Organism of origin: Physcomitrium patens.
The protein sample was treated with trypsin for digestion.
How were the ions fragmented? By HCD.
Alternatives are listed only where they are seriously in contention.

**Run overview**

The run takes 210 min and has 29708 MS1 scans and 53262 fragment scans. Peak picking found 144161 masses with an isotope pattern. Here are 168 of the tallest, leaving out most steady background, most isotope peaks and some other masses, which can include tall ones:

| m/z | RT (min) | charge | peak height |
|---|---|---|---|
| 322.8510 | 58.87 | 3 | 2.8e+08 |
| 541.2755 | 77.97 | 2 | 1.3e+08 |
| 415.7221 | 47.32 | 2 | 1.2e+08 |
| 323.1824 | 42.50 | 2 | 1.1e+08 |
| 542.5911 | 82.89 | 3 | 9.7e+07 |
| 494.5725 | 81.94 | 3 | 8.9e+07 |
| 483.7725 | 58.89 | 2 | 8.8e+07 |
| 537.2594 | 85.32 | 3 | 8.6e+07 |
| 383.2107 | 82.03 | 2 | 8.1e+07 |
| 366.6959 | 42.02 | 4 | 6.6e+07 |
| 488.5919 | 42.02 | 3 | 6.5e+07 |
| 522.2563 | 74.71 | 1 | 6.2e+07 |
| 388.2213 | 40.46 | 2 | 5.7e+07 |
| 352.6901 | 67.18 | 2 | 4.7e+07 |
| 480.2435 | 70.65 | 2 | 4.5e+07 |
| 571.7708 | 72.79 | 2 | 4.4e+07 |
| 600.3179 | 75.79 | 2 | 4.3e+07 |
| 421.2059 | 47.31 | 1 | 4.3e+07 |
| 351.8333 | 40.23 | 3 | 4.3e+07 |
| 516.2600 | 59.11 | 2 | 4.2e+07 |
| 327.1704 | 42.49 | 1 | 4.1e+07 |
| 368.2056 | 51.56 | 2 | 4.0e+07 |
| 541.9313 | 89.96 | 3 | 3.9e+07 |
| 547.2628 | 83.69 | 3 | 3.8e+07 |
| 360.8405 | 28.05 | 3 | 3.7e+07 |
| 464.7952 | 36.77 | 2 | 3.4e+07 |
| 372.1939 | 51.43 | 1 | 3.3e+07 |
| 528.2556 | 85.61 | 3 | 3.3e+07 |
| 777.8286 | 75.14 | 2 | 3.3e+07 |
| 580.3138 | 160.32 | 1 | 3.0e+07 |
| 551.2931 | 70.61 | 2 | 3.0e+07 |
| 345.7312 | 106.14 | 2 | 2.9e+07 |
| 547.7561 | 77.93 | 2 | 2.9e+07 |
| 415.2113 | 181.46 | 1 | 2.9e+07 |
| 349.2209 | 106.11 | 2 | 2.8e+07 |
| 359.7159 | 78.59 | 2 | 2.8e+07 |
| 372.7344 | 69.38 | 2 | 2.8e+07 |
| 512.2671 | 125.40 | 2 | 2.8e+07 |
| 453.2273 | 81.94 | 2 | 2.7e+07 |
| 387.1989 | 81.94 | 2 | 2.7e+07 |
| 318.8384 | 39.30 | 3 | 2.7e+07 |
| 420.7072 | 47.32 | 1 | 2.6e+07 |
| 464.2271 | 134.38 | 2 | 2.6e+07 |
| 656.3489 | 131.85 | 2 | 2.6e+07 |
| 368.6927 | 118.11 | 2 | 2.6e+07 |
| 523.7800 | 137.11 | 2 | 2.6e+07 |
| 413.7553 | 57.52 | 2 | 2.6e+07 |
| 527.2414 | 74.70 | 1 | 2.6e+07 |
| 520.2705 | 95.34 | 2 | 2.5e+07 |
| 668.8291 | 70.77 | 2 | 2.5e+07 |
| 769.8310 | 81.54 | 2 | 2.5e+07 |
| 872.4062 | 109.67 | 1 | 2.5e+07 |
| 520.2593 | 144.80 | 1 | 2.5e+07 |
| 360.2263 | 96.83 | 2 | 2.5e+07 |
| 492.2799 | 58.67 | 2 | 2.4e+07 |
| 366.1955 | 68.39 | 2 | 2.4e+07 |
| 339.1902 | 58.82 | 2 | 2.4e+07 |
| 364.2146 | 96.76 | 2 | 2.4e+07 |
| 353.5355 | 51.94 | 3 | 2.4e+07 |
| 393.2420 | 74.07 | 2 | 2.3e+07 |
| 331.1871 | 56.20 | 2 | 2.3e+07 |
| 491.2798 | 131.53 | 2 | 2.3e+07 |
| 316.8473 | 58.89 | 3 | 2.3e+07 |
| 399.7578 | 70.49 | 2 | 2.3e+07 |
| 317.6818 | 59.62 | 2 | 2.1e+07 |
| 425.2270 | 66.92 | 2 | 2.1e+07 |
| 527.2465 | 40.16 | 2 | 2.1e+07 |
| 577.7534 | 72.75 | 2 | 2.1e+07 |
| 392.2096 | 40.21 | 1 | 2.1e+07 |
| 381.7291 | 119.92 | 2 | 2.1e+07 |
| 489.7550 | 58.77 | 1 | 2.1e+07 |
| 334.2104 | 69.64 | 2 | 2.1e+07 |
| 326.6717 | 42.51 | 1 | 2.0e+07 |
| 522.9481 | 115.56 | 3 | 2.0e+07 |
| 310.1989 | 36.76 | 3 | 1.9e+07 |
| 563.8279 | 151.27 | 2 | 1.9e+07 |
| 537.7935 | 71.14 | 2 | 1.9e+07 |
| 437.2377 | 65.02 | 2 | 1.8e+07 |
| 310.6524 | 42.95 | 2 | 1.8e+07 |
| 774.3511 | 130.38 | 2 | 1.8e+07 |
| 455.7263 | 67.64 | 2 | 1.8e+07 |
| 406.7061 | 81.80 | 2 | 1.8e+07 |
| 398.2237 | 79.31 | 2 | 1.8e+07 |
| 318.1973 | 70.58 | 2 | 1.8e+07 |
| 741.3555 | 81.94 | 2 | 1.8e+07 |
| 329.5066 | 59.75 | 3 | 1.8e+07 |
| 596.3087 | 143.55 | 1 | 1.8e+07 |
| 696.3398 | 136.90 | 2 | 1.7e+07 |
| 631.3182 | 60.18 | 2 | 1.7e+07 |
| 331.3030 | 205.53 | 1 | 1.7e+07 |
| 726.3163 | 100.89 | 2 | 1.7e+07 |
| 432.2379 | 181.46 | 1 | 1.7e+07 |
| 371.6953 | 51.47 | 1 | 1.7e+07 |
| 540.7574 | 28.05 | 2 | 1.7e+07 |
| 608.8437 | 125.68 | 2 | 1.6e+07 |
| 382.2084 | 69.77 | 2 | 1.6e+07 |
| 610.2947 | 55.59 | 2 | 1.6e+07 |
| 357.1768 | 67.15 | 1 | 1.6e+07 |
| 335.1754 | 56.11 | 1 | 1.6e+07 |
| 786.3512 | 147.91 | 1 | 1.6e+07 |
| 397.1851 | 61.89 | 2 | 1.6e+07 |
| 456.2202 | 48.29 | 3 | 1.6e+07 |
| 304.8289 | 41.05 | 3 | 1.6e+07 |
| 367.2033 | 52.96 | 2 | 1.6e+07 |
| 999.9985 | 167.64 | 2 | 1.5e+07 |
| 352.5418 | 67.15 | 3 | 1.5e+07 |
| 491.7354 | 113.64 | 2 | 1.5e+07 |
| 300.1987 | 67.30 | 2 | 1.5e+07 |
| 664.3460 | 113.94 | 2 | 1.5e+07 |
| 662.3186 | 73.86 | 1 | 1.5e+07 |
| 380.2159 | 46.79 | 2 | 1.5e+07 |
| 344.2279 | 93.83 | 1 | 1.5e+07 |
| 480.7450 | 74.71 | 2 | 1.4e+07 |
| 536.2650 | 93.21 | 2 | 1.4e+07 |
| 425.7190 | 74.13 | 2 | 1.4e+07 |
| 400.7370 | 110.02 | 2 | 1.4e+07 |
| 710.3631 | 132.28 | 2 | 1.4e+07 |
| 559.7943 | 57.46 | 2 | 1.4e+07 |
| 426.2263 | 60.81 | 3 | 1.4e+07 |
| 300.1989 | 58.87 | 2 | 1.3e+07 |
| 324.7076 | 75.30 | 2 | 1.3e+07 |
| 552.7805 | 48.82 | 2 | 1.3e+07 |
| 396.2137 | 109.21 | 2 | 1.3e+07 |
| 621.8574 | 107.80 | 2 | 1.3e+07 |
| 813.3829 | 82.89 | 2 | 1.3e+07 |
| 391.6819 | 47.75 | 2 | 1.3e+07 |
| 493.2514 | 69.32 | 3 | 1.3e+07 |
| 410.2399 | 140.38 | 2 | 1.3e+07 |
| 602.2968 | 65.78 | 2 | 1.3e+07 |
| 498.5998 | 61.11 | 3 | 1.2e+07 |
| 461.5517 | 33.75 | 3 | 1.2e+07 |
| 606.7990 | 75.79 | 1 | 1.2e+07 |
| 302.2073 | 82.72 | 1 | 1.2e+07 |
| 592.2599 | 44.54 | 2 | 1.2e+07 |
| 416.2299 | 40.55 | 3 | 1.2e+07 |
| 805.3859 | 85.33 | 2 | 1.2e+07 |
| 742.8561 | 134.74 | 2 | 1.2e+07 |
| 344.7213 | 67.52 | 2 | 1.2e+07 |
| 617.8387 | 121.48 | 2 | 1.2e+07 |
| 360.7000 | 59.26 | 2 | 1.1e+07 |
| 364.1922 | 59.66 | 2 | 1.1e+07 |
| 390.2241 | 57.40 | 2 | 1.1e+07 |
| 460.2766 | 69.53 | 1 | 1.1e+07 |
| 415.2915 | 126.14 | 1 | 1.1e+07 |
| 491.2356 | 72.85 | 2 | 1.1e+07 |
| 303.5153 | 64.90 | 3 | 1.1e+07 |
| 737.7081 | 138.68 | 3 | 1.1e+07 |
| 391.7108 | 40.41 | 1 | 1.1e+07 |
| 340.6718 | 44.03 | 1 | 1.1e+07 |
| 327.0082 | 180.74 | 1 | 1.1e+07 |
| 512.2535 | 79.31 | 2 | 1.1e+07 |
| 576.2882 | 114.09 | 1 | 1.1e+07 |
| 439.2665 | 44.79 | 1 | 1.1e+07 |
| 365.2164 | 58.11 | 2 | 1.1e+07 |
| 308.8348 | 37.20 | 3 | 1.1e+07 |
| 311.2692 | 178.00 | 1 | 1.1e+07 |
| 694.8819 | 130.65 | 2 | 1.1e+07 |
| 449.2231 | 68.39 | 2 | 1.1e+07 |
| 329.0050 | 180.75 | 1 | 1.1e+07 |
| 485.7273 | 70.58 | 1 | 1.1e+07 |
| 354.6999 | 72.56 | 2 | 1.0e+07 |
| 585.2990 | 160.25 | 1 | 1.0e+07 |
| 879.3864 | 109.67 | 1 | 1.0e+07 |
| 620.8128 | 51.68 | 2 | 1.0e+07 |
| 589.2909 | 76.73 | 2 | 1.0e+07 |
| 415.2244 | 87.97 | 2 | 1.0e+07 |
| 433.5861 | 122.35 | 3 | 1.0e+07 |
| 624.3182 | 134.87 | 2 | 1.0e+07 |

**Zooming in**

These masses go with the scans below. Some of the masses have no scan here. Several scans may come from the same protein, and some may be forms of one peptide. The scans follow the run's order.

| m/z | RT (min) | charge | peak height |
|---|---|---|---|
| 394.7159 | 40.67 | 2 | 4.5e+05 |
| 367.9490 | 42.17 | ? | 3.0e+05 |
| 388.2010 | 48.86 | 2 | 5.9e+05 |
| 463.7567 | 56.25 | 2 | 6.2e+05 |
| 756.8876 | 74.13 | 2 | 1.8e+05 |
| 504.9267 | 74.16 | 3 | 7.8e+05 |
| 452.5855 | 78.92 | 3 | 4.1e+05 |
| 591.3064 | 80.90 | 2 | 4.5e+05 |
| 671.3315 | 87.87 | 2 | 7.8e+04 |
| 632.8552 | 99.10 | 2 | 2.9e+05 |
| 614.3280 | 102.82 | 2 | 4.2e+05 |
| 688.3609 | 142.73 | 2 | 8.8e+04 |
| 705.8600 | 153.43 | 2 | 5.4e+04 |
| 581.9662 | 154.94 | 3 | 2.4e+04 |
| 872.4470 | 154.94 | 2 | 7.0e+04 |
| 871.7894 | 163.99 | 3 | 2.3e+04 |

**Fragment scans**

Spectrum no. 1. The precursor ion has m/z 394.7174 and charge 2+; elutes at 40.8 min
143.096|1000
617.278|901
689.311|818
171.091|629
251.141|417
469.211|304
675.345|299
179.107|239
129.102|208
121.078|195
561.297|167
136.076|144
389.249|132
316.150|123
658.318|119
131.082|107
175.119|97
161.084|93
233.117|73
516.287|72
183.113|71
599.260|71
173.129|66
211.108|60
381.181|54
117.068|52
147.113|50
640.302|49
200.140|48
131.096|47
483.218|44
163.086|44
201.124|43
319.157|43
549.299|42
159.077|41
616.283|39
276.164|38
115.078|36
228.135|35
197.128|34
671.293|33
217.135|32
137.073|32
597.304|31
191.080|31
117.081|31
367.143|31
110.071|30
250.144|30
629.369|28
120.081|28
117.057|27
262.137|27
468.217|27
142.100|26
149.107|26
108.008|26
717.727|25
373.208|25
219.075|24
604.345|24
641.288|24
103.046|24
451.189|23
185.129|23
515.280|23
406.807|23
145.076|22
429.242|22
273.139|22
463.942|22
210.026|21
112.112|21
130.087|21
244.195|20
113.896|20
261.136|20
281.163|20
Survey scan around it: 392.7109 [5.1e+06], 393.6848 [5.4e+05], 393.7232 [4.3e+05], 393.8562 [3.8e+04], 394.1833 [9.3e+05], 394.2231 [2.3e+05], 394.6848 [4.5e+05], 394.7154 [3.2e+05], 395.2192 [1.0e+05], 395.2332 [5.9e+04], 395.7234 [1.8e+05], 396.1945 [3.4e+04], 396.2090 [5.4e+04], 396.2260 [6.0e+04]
First choice: INGDLTR
ID confidence: probable, 90%
Protein: Alpha-carbonic anhydrase domain-containing protein (LOC112284350, A0A7I4EI16)
Marked peaks: 175.119 = y1, 200.140 = a2, 211.108 = b2-NH3, 228.135 = b2, 276.164 = y2, 389.249 = y3, 561.297 = y5, 658.318 = y6-NH3, 675.345 = y6

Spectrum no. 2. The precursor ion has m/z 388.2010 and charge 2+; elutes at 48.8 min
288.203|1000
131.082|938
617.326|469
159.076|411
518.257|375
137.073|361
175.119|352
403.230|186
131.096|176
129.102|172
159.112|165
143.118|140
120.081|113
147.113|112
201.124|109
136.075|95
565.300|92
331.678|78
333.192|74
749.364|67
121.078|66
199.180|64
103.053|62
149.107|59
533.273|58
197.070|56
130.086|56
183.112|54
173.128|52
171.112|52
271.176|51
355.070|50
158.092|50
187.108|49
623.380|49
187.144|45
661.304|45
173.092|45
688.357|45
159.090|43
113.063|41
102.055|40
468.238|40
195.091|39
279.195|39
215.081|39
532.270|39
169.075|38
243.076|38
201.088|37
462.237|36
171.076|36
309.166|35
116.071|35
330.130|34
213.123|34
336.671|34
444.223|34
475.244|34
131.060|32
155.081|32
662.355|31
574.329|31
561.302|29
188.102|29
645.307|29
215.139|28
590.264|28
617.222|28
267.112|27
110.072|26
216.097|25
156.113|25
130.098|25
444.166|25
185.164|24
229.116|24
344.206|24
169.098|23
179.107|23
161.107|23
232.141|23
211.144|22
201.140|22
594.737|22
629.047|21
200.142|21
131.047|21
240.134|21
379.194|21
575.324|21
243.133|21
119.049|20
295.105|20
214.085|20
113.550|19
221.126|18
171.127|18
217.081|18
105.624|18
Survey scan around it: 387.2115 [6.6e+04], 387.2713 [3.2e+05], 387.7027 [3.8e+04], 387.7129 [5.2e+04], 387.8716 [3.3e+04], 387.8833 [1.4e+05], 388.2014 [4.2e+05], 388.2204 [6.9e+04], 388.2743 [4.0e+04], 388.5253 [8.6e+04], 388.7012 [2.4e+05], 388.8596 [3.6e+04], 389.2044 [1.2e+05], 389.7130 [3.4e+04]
First choice: SAVDDIR
ID confidence: secure, 99%
Protein: GDSL esterase/lipase (LOC112288160, A0A2K1L8I5)
Marked peaks: 131.082 = a2, 143.118 = int(AV-CO), 158.092 = y1-NH3, 159.076 = b2, 171.112 = int(AV), 175.119 = y1, 201.124 = int(DI-CO), 229.116 = int(DI), 240.134 = b3-H2O, 271.176 = y2-NH3, 288.203 = y2, 309.166 = y5++, 330.130 = int(VDD), 379.194 = precursor-H2O++, 403.230 = y3, 518.257 = y4, 617.326 = y5, 688.357 = y6

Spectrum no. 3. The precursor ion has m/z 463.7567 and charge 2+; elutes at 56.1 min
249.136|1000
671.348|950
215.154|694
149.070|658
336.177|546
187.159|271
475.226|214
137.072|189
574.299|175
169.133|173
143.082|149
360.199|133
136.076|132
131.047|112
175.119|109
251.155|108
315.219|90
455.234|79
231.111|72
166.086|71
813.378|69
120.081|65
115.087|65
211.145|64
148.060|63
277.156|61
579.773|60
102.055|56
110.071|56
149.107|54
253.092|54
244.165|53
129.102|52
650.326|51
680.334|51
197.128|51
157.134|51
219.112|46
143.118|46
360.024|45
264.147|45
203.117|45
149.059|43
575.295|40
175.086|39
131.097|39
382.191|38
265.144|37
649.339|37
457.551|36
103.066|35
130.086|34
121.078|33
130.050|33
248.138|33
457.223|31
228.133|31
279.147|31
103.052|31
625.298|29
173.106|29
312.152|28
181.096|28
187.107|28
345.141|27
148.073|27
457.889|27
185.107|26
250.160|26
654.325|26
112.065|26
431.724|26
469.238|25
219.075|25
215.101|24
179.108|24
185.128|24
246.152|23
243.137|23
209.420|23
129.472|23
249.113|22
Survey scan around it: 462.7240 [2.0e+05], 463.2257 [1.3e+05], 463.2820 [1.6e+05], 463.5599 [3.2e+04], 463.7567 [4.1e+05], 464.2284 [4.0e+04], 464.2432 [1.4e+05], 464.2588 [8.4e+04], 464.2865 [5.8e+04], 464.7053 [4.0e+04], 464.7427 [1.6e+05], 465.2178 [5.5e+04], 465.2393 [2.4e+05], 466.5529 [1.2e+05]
First choice: AAIPVDNAR
ID confidence: secure, 99%
Protein: Alpha-carbonic anhydrase domain-containing protein (LOC112284350, A0A7I4EI16)
Marked peaks: 115.087 = a2, 143.082 = b2, 175.119 = y1, 336.177 = y6++, 360.199 = y3, 475.226 = y4, 574.299 = y5, 654.325 = y6-NH3, 671.348 = y6

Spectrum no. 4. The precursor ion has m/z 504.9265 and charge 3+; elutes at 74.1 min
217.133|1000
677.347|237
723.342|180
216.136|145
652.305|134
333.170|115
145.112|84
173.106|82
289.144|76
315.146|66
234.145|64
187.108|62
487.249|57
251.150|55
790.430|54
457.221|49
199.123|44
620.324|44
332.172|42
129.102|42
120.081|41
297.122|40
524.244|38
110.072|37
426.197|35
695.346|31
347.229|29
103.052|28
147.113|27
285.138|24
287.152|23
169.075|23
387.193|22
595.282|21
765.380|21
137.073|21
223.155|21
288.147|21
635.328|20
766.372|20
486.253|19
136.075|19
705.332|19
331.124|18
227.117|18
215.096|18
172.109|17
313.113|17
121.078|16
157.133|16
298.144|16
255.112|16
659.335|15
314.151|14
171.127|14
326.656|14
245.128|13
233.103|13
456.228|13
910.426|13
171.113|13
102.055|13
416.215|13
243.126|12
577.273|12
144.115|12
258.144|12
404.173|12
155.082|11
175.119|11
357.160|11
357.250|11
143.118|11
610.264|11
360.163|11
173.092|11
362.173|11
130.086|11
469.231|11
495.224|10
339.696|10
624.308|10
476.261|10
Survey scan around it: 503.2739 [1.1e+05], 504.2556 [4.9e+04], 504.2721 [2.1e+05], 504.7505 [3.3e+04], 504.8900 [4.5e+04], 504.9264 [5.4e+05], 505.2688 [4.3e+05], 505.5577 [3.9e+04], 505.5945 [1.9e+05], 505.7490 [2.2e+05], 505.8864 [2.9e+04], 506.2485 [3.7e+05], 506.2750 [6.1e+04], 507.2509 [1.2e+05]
First choice: HLASDAGAIGDGTISK
ID confidence: secure, 99%
Protein: GDSL esterase/lipase (LOC112288160, A0A2K1L8I5)
Marked peaks: 110.072 = Imm-H, 129.102 = y1-H2O, 130.086 = y1-NH3, 147.113 = y1, 216.136 = y2-H2O, 223.155 = a2, 234.145 = y2, 251.150 = b2, 298.144 = b6++, 326.656 = b7++, 331.124 = int(SDAG), 347.229 = y3, 362.173 = b8++, 524.244 = b5, 577.273 = b6-H2O, 595.282 = b6, 620.324 = y6, 624.308 = a7, 652.305 = b7, 659.335 = y7-H2O, 677.347 = y7, 695.346 = a8, 705.332 = b8-H2O, 723.342 = b8, 790.430 = y8

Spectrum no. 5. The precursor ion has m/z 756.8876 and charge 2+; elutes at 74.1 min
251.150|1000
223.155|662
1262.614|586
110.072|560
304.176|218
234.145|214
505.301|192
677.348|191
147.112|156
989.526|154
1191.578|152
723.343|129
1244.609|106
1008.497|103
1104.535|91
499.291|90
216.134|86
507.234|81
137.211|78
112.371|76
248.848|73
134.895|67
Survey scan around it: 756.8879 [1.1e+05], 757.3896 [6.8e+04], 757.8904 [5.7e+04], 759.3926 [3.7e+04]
Same neutral mass as scan 4, in a different charge state and at about the same time. Recurring here: scan 4's b2, b8, y1, y2 and y7.
First choice: HLASDAGAIGDGTISK
ID confidence: secure, 99%
Protein: GDSL esterase/lipase (LOC112288160, A0A2K1L8I5)
Marked peaks: 110.072 = Imm-H, 147.112 = y1, 216.134 = y2-H2O, 223.155 = a2, 234.145 = y2, 251.150 = b2, 304.176 = b3-H2O, 505.301 = y5, 677.348 = y7, 723.343 = b8, 989.526 = y11, 1104.535 = y12, 1191.578 = y13, 1244.609 = y14-H2O, 1262.614 = y14

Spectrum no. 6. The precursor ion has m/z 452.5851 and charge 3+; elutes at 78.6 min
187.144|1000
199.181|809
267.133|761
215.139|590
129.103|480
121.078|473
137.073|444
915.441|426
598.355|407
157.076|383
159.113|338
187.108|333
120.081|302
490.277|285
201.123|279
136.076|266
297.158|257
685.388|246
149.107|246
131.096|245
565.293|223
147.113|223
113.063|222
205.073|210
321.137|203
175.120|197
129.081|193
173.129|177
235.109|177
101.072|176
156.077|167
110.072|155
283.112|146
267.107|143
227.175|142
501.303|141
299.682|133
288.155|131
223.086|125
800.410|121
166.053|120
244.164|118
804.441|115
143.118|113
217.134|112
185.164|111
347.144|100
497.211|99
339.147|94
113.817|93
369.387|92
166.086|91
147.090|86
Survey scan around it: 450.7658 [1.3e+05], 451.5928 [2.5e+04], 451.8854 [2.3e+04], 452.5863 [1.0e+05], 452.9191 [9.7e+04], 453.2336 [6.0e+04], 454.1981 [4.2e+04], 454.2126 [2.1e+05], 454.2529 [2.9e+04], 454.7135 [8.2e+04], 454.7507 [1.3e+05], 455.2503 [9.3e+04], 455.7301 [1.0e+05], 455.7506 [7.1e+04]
First choice: LITLDDSPPEKK
ID confidence: secure, 99%
Protein: PGR5-like protein 1A, chloroplastic (LOC112287583, A0A2K1JZ41)
Marked peaks: 129.103 = y1-H2O, 147.113 = y1, 199.181 = a2, 227.175 = b2, 299.682 = y5++, 501.303 = y4, 565.293 = y10++, 598.355 = y5, 685.388 = y6, 800.410 = y7, 915.441 = y8

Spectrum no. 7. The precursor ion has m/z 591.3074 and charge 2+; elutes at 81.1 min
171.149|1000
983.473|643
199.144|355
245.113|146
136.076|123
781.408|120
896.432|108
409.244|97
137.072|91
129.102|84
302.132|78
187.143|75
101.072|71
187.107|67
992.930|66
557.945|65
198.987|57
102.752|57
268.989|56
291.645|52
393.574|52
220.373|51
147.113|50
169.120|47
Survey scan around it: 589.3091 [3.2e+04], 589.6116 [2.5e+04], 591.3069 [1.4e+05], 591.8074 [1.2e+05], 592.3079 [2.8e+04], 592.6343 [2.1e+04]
First choice: VVSDASVDYVK
ID confidence: secure, 99%
Protein: PGR5-like protein 1A, chloroplastic (LOC112287583, A0A2K1JZ41)
Marked peaks: 129.102 = y1-H2O, 136.076 = Imm-Y, 147.113 = y1, 171.149 = a2, 187.107 = int(VS), 199.144 = b2, 302.132 = int(VSD), 409.244 = y3, 781.408 = y7, 896.432 = y8, 983.473 = y9

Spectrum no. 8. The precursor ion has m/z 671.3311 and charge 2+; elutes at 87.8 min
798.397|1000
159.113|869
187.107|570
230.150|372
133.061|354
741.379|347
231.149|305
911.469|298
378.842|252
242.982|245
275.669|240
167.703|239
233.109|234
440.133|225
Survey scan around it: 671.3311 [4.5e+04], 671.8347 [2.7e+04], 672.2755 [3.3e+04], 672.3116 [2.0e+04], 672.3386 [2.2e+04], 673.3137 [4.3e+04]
First choice: SVEDLGPPEEAAK
ID confidence: probable, 90%
Protein: PsbP C-terminal domain-containing protein (LOC112277399, A0A2K1IE39)
Marked peaks: 159.113 = a2, 187.107 = b2, 741.379 = y7, 798.397 = y8, 911.469 = y9

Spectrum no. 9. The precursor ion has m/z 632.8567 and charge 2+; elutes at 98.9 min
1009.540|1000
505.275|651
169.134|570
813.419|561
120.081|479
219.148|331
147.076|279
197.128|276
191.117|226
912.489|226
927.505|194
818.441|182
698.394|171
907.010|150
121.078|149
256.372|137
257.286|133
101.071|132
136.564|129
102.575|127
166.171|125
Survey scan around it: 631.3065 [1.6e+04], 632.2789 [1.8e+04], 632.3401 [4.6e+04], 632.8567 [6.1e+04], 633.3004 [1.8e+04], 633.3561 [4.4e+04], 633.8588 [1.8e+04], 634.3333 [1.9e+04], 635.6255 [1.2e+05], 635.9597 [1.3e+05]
Against scan 3, the neutral mass is about 338.20 Da heavier. Moved by the same mass, divided by the ion's charge: scan 3's y3 to 698.394 (y6 here), y4 to 813.419 (y7 here), y5 to 912.489 (y8 here), y6 to 1009.540 (y9 here), y6++ to 505.275 (y9++ here).
First choice: AAIPVDNARPLQ
ID confidence: probable, 90%
Protein: Alpha-carbonic anhydrase domain-containing protein (LOC112284350, A0A7I4EI16)
Marked peaks: 101.071 = Imm-Q, 147.076 = y1, 169.134 = int(PV-CO), 197.128 = int(PV), 505.275 = y9++, 698.394 = y6, 813.419 = y7, 912.489 = y8, 1009.540 = y9

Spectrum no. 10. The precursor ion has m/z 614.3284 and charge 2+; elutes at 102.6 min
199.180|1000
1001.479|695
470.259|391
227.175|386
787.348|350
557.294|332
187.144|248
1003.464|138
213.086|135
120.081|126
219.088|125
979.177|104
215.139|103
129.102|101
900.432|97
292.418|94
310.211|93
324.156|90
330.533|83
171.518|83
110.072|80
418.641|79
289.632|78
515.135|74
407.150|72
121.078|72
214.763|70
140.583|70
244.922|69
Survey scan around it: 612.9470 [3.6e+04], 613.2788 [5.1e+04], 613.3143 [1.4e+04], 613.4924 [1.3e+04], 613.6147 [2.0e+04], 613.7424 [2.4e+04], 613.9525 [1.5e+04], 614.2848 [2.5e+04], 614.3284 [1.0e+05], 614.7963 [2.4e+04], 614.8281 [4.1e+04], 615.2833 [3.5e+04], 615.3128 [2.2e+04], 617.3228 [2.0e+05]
Against scan 6, this peptide measures about 128.09 Da lighter. Shared peaks include scan 6's b2. Shifted by that mass: that scan's y5 to 470.259 (y4 here), y6 to 557.294 (y5 here), y8 to 787.348 (y7 here).
First choice: LITLDDSPPEK
ID confidence: secure, 99%
Protein: PGR5-like protein 1A, chloroplastic (LOC112287583, A0A2K1JZ41)
Marked peaks: 129.102 = y1-H2O, 187.144 = int(IT-CO), 199.180 = a2, 215.139 = int(IT), 227.175 = b2, 310.211 = b3-H2O, 324.156 = int(PPE), 470.259 = y4, 557.294 = y5, 787.348 = y7, 900.432 = y8, 1001.479 = y9

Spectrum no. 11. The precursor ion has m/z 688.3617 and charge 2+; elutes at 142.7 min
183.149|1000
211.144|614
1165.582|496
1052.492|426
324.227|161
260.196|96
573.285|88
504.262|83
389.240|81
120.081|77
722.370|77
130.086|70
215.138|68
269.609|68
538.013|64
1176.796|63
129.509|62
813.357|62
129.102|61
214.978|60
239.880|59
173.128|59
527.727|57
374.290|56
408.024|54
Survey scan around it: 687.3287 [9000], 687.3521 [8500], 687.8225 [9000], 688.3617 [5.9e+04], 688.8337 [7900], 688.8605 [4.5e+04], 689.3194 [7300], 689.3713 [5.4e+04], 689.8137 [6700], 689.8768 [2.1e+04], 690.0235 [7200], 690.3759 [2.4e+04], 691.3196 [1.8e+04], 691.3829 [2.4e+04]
First choice: PILSDQAFDELK
ID confidence: secure, 99%
Protein: PGR5-like protein 1A, chloroplastic (LOC112287583, A0A2K1JZ41)
Marked peaks: 120.081 = Imm-F, 129.102 = y1-H2O, 130.086 = y1-NH3, 183.149 = a2, 211.144 = b2, 260.196 = y2, 324.227 = b3, 389.240 = y3, 504.262 = y4, 722.370 = y6, 1052.492 = y9, 1165.582 = y10

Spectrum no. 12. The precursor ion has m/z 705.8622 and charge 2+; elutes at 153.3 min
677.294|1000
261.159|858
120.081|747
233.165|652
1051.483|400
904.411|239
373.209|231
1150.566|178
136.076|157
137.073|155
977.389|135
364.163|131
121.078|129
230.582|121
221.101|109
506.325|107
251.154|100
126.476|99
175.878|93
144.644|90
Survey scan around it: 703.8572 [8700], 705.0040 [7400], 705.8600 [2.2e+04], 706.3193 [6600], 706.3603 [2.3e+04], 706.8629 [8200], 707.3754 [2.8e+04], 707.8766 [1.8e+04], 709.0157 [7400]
First choice: FLVFNIPSEGC(cam)K
ID confidence: probable, 90%
Protein: GDSL esterase/lipase (LOC112288160, A0A2K1L8I5)
Marked peaks: 120.081 = Imm-F, 233.165 = a2, 261.159 = b2, 364.163 = y3, 677.294 = y6, 904.411 = y8, 1051.483 = y9, 1150.566 = y10

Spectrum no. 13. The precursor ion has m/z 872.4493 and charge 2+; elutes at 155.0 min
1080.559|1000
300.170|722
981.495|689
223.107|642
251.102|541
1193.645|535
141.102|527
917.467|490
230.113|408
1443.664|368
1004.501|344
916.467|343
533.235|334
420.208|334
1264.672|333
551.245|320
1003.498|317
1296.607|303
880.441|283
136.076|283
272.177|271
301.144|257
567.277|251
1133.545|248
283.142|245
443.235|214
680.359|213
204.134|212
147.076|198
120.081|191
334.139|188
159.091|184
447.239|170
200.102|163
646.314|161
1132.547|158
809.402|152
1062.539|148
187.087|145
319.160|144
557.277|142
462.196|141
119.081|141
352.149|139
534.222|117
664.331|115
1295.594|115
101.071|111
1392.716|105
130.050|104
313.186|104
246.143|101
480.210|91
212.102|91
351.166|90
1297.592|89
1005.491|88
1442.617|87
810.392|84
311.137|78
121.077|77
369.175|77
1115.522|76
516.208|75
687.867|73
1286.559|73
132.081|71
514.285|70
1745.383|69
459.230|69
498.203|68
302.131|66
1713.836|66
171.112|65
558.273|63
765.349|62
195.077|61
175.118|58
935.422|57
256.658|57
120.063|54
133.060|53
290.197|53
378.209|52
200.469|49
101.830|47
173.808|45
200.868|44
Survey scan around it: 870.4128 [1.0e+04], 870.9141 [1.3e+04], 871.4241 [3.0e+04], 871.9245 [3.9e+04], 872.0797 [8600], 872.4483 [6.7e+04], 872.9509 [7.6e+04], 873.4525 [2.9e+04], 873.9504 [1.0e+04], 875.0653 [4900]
First choice: SYTQAIVTAEIFTDGK
ID confidence: secure, 99%
Protein: Alpha-carbonic anhydrase domain-containing protein (LOC112284350, A0A7I4EI16)
Marked peaks: 101.071 = Imm-Q, 120.081 = Imm-F, 136.076 = Imm-Y, 200.102 = int(QA), 204.134 = y2, 212.102 = int(TQ-H2O), 223.107 = a2, 230.113 = int(TQ), 251.102 = b2, 302.131 = y3-NH3, 313.186 = int(QAI), 319.160 = y3, 334.139 = b3-H2O, 352.149 = b3, 420.208 = y4, 462.196 = b4-H2O, 480.210 = b4, 533.235 = b5-H2O, 534.222 = b5-NH3, 551.245 = b5, 567.277 = y5, 646.314 = b6-H2O, 664.331 = b6, 680.359 = y6, 687.867 = y13-H2O++, 809.402 = y7, 880.441 = y8, 917.467 = b9-H2O, 981.495 = y9, 1062.539 = y10-H2O, 1080.559 = y10, 1193.645 = y11, 1264.672 = y12
Another precursor seems to contribute: LWFYESPVYNPNGR (2+), giving 175.118 = y1, 300.170 = b2, 443.235 = y4, 447.239 = b3, 557.277 = y5, 916.467 = y8, 1003.498 = y9, 1295.594 = y11

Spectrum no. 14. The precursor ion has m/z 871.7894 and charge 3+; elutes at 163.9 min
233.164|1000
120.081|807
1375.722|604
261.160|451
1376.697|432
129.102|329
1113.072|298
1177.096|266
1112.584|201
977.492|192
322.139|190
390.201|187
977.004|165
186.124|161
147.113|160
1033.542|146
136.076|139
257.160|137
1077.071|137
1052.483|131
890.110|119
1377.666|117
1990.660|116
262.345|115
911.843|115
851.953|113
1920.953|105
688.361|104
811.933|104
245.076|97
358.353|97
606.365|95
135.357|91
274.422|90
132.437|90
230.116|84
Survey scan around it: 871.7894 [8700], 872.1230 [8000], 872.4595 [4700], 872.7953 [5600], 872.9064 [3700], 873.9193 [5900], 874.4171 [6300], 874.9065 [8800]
First choice: FLEASLSYAAGKPILSDQAFDELK
ID confidence: probable, 90%
Protein: PGR5-like protein 1A, chloroplastic (LOC112287583, A0A2K1JZ41)
Marked peaks: 120.081 = Imm-F, 129.102 = y1-H2O, 136.076 = Imm-Y, 147.113 = y1, 186.124 = int(GK), 233.164 = a2, 245.076 = int(DE), 257.160 = int(AGK), 261.160 = b2, 322.139 = int(SYA), 390.201 = b3, 688.361 = y12++, 851.953 = y16++, 977.004 = y18++, 1033.542 = y19++, 1052.483 = y9, 1077.071 = y20++, 1112.584 = y21++, 1113.072 = b21++, 1177.096 = y22++, 1375.722 = y12

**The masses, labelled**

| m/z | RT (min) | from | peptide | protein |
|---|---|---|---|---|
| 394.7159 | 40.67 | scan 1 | INGDLTR | Alpha-carbonic anhydrase domain-containing protein (A0A7I4EI16) |
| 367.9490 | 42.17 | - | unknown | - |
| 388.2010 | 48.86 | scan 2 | SAVDDIR | GDSL esterase/lipase (A0A2K1L8I5) |
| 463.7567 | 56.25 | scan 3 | AAIPVDNAR | Alpha-carbonic anhydrase domain-containing protein (A0A7I4EI16) |
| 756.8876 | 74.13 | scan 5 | HLASDAGAIGDGTISK | GDSL esterase/lipase (A0A2K1L8I5) |
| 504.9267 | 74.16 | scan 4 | HLASDAGAIGDGTISK | GDSL esterase/lipase (A0A2K1L8I5) |
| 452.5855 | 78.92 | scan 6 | LITLDDSPPEKK | PGR5-like protein 1A, chloroplastic (A0A2K1JZ41) |
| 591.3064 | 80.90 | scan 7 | VVSDASVDYVK | PGR5-like protein 1A, chloroplastic (A0A2K1JZ41) |
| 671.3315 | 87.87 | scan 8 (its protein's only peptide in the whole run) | SVEDLGPPEEAAK | PsbP C-terminal domain-containing protein (A0A2K1IE39) (rests on one peptide) |
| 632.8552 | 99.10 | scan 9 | AAIPVDNARPLQ | Alpha-carbonic anhydrase domain-containing protein (A0A7I4EI16) |
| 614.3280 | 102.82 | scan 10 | LITLDDSPPEK | PGR5-like protein 1A, chloroplastic (A0A2K1JZ41) |
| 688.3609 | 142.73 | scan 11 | PILSDQAFDELK | PGR5-like protein 1A, chloroplastic (A0A2K1JZ41) |
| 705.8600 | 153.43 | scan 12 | FLVFNIPSEGC(cam)K | GDSL esterase/lipase (A0A2K1L8I5) |
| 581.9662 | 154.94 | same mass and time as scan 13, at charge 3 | SYTQAIVTAEIFTDGK | Alpha-carbonic anhydrase domain-containing protein (A0A7I4EI16) |
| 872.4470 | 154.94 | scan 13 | SYTQAIVTAEIFTDGK | Alpha-carbonic anhydrase domain-containing protein (A0A7I4EI16) |
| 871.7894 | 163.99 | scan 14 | FLEASLSYAAGKPILSDQAFDELK | PGR5-like protein 1A, chloroplastic (A0A2K1JZ41) |

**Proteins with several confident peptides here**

- Scans 1, 3, 9 and 13: 4 peptides of Alpha-carbonic anhydrase domain-containing protein (LOC112284350, A0A7I4EI16). These scans cover residues 139-161 and 310-321 of its 333 residues.
- Scans 2, 4, 5 and 12: 3 peptides of GDSL esterase/lipase (LOC112288160, A0A2K1L8I5). These scans cover residues 155-170, 230-241 and 278-284 of its 403 residues.
- Scans 6, 7, 10, 11 and 14: 5 peptides of PGR5-like protein 1A, chloroplastic (LOC112287583, A0A2K1JZ41). These scans cover residues 153-176, 200-210 and 325-336 of its 355 residues.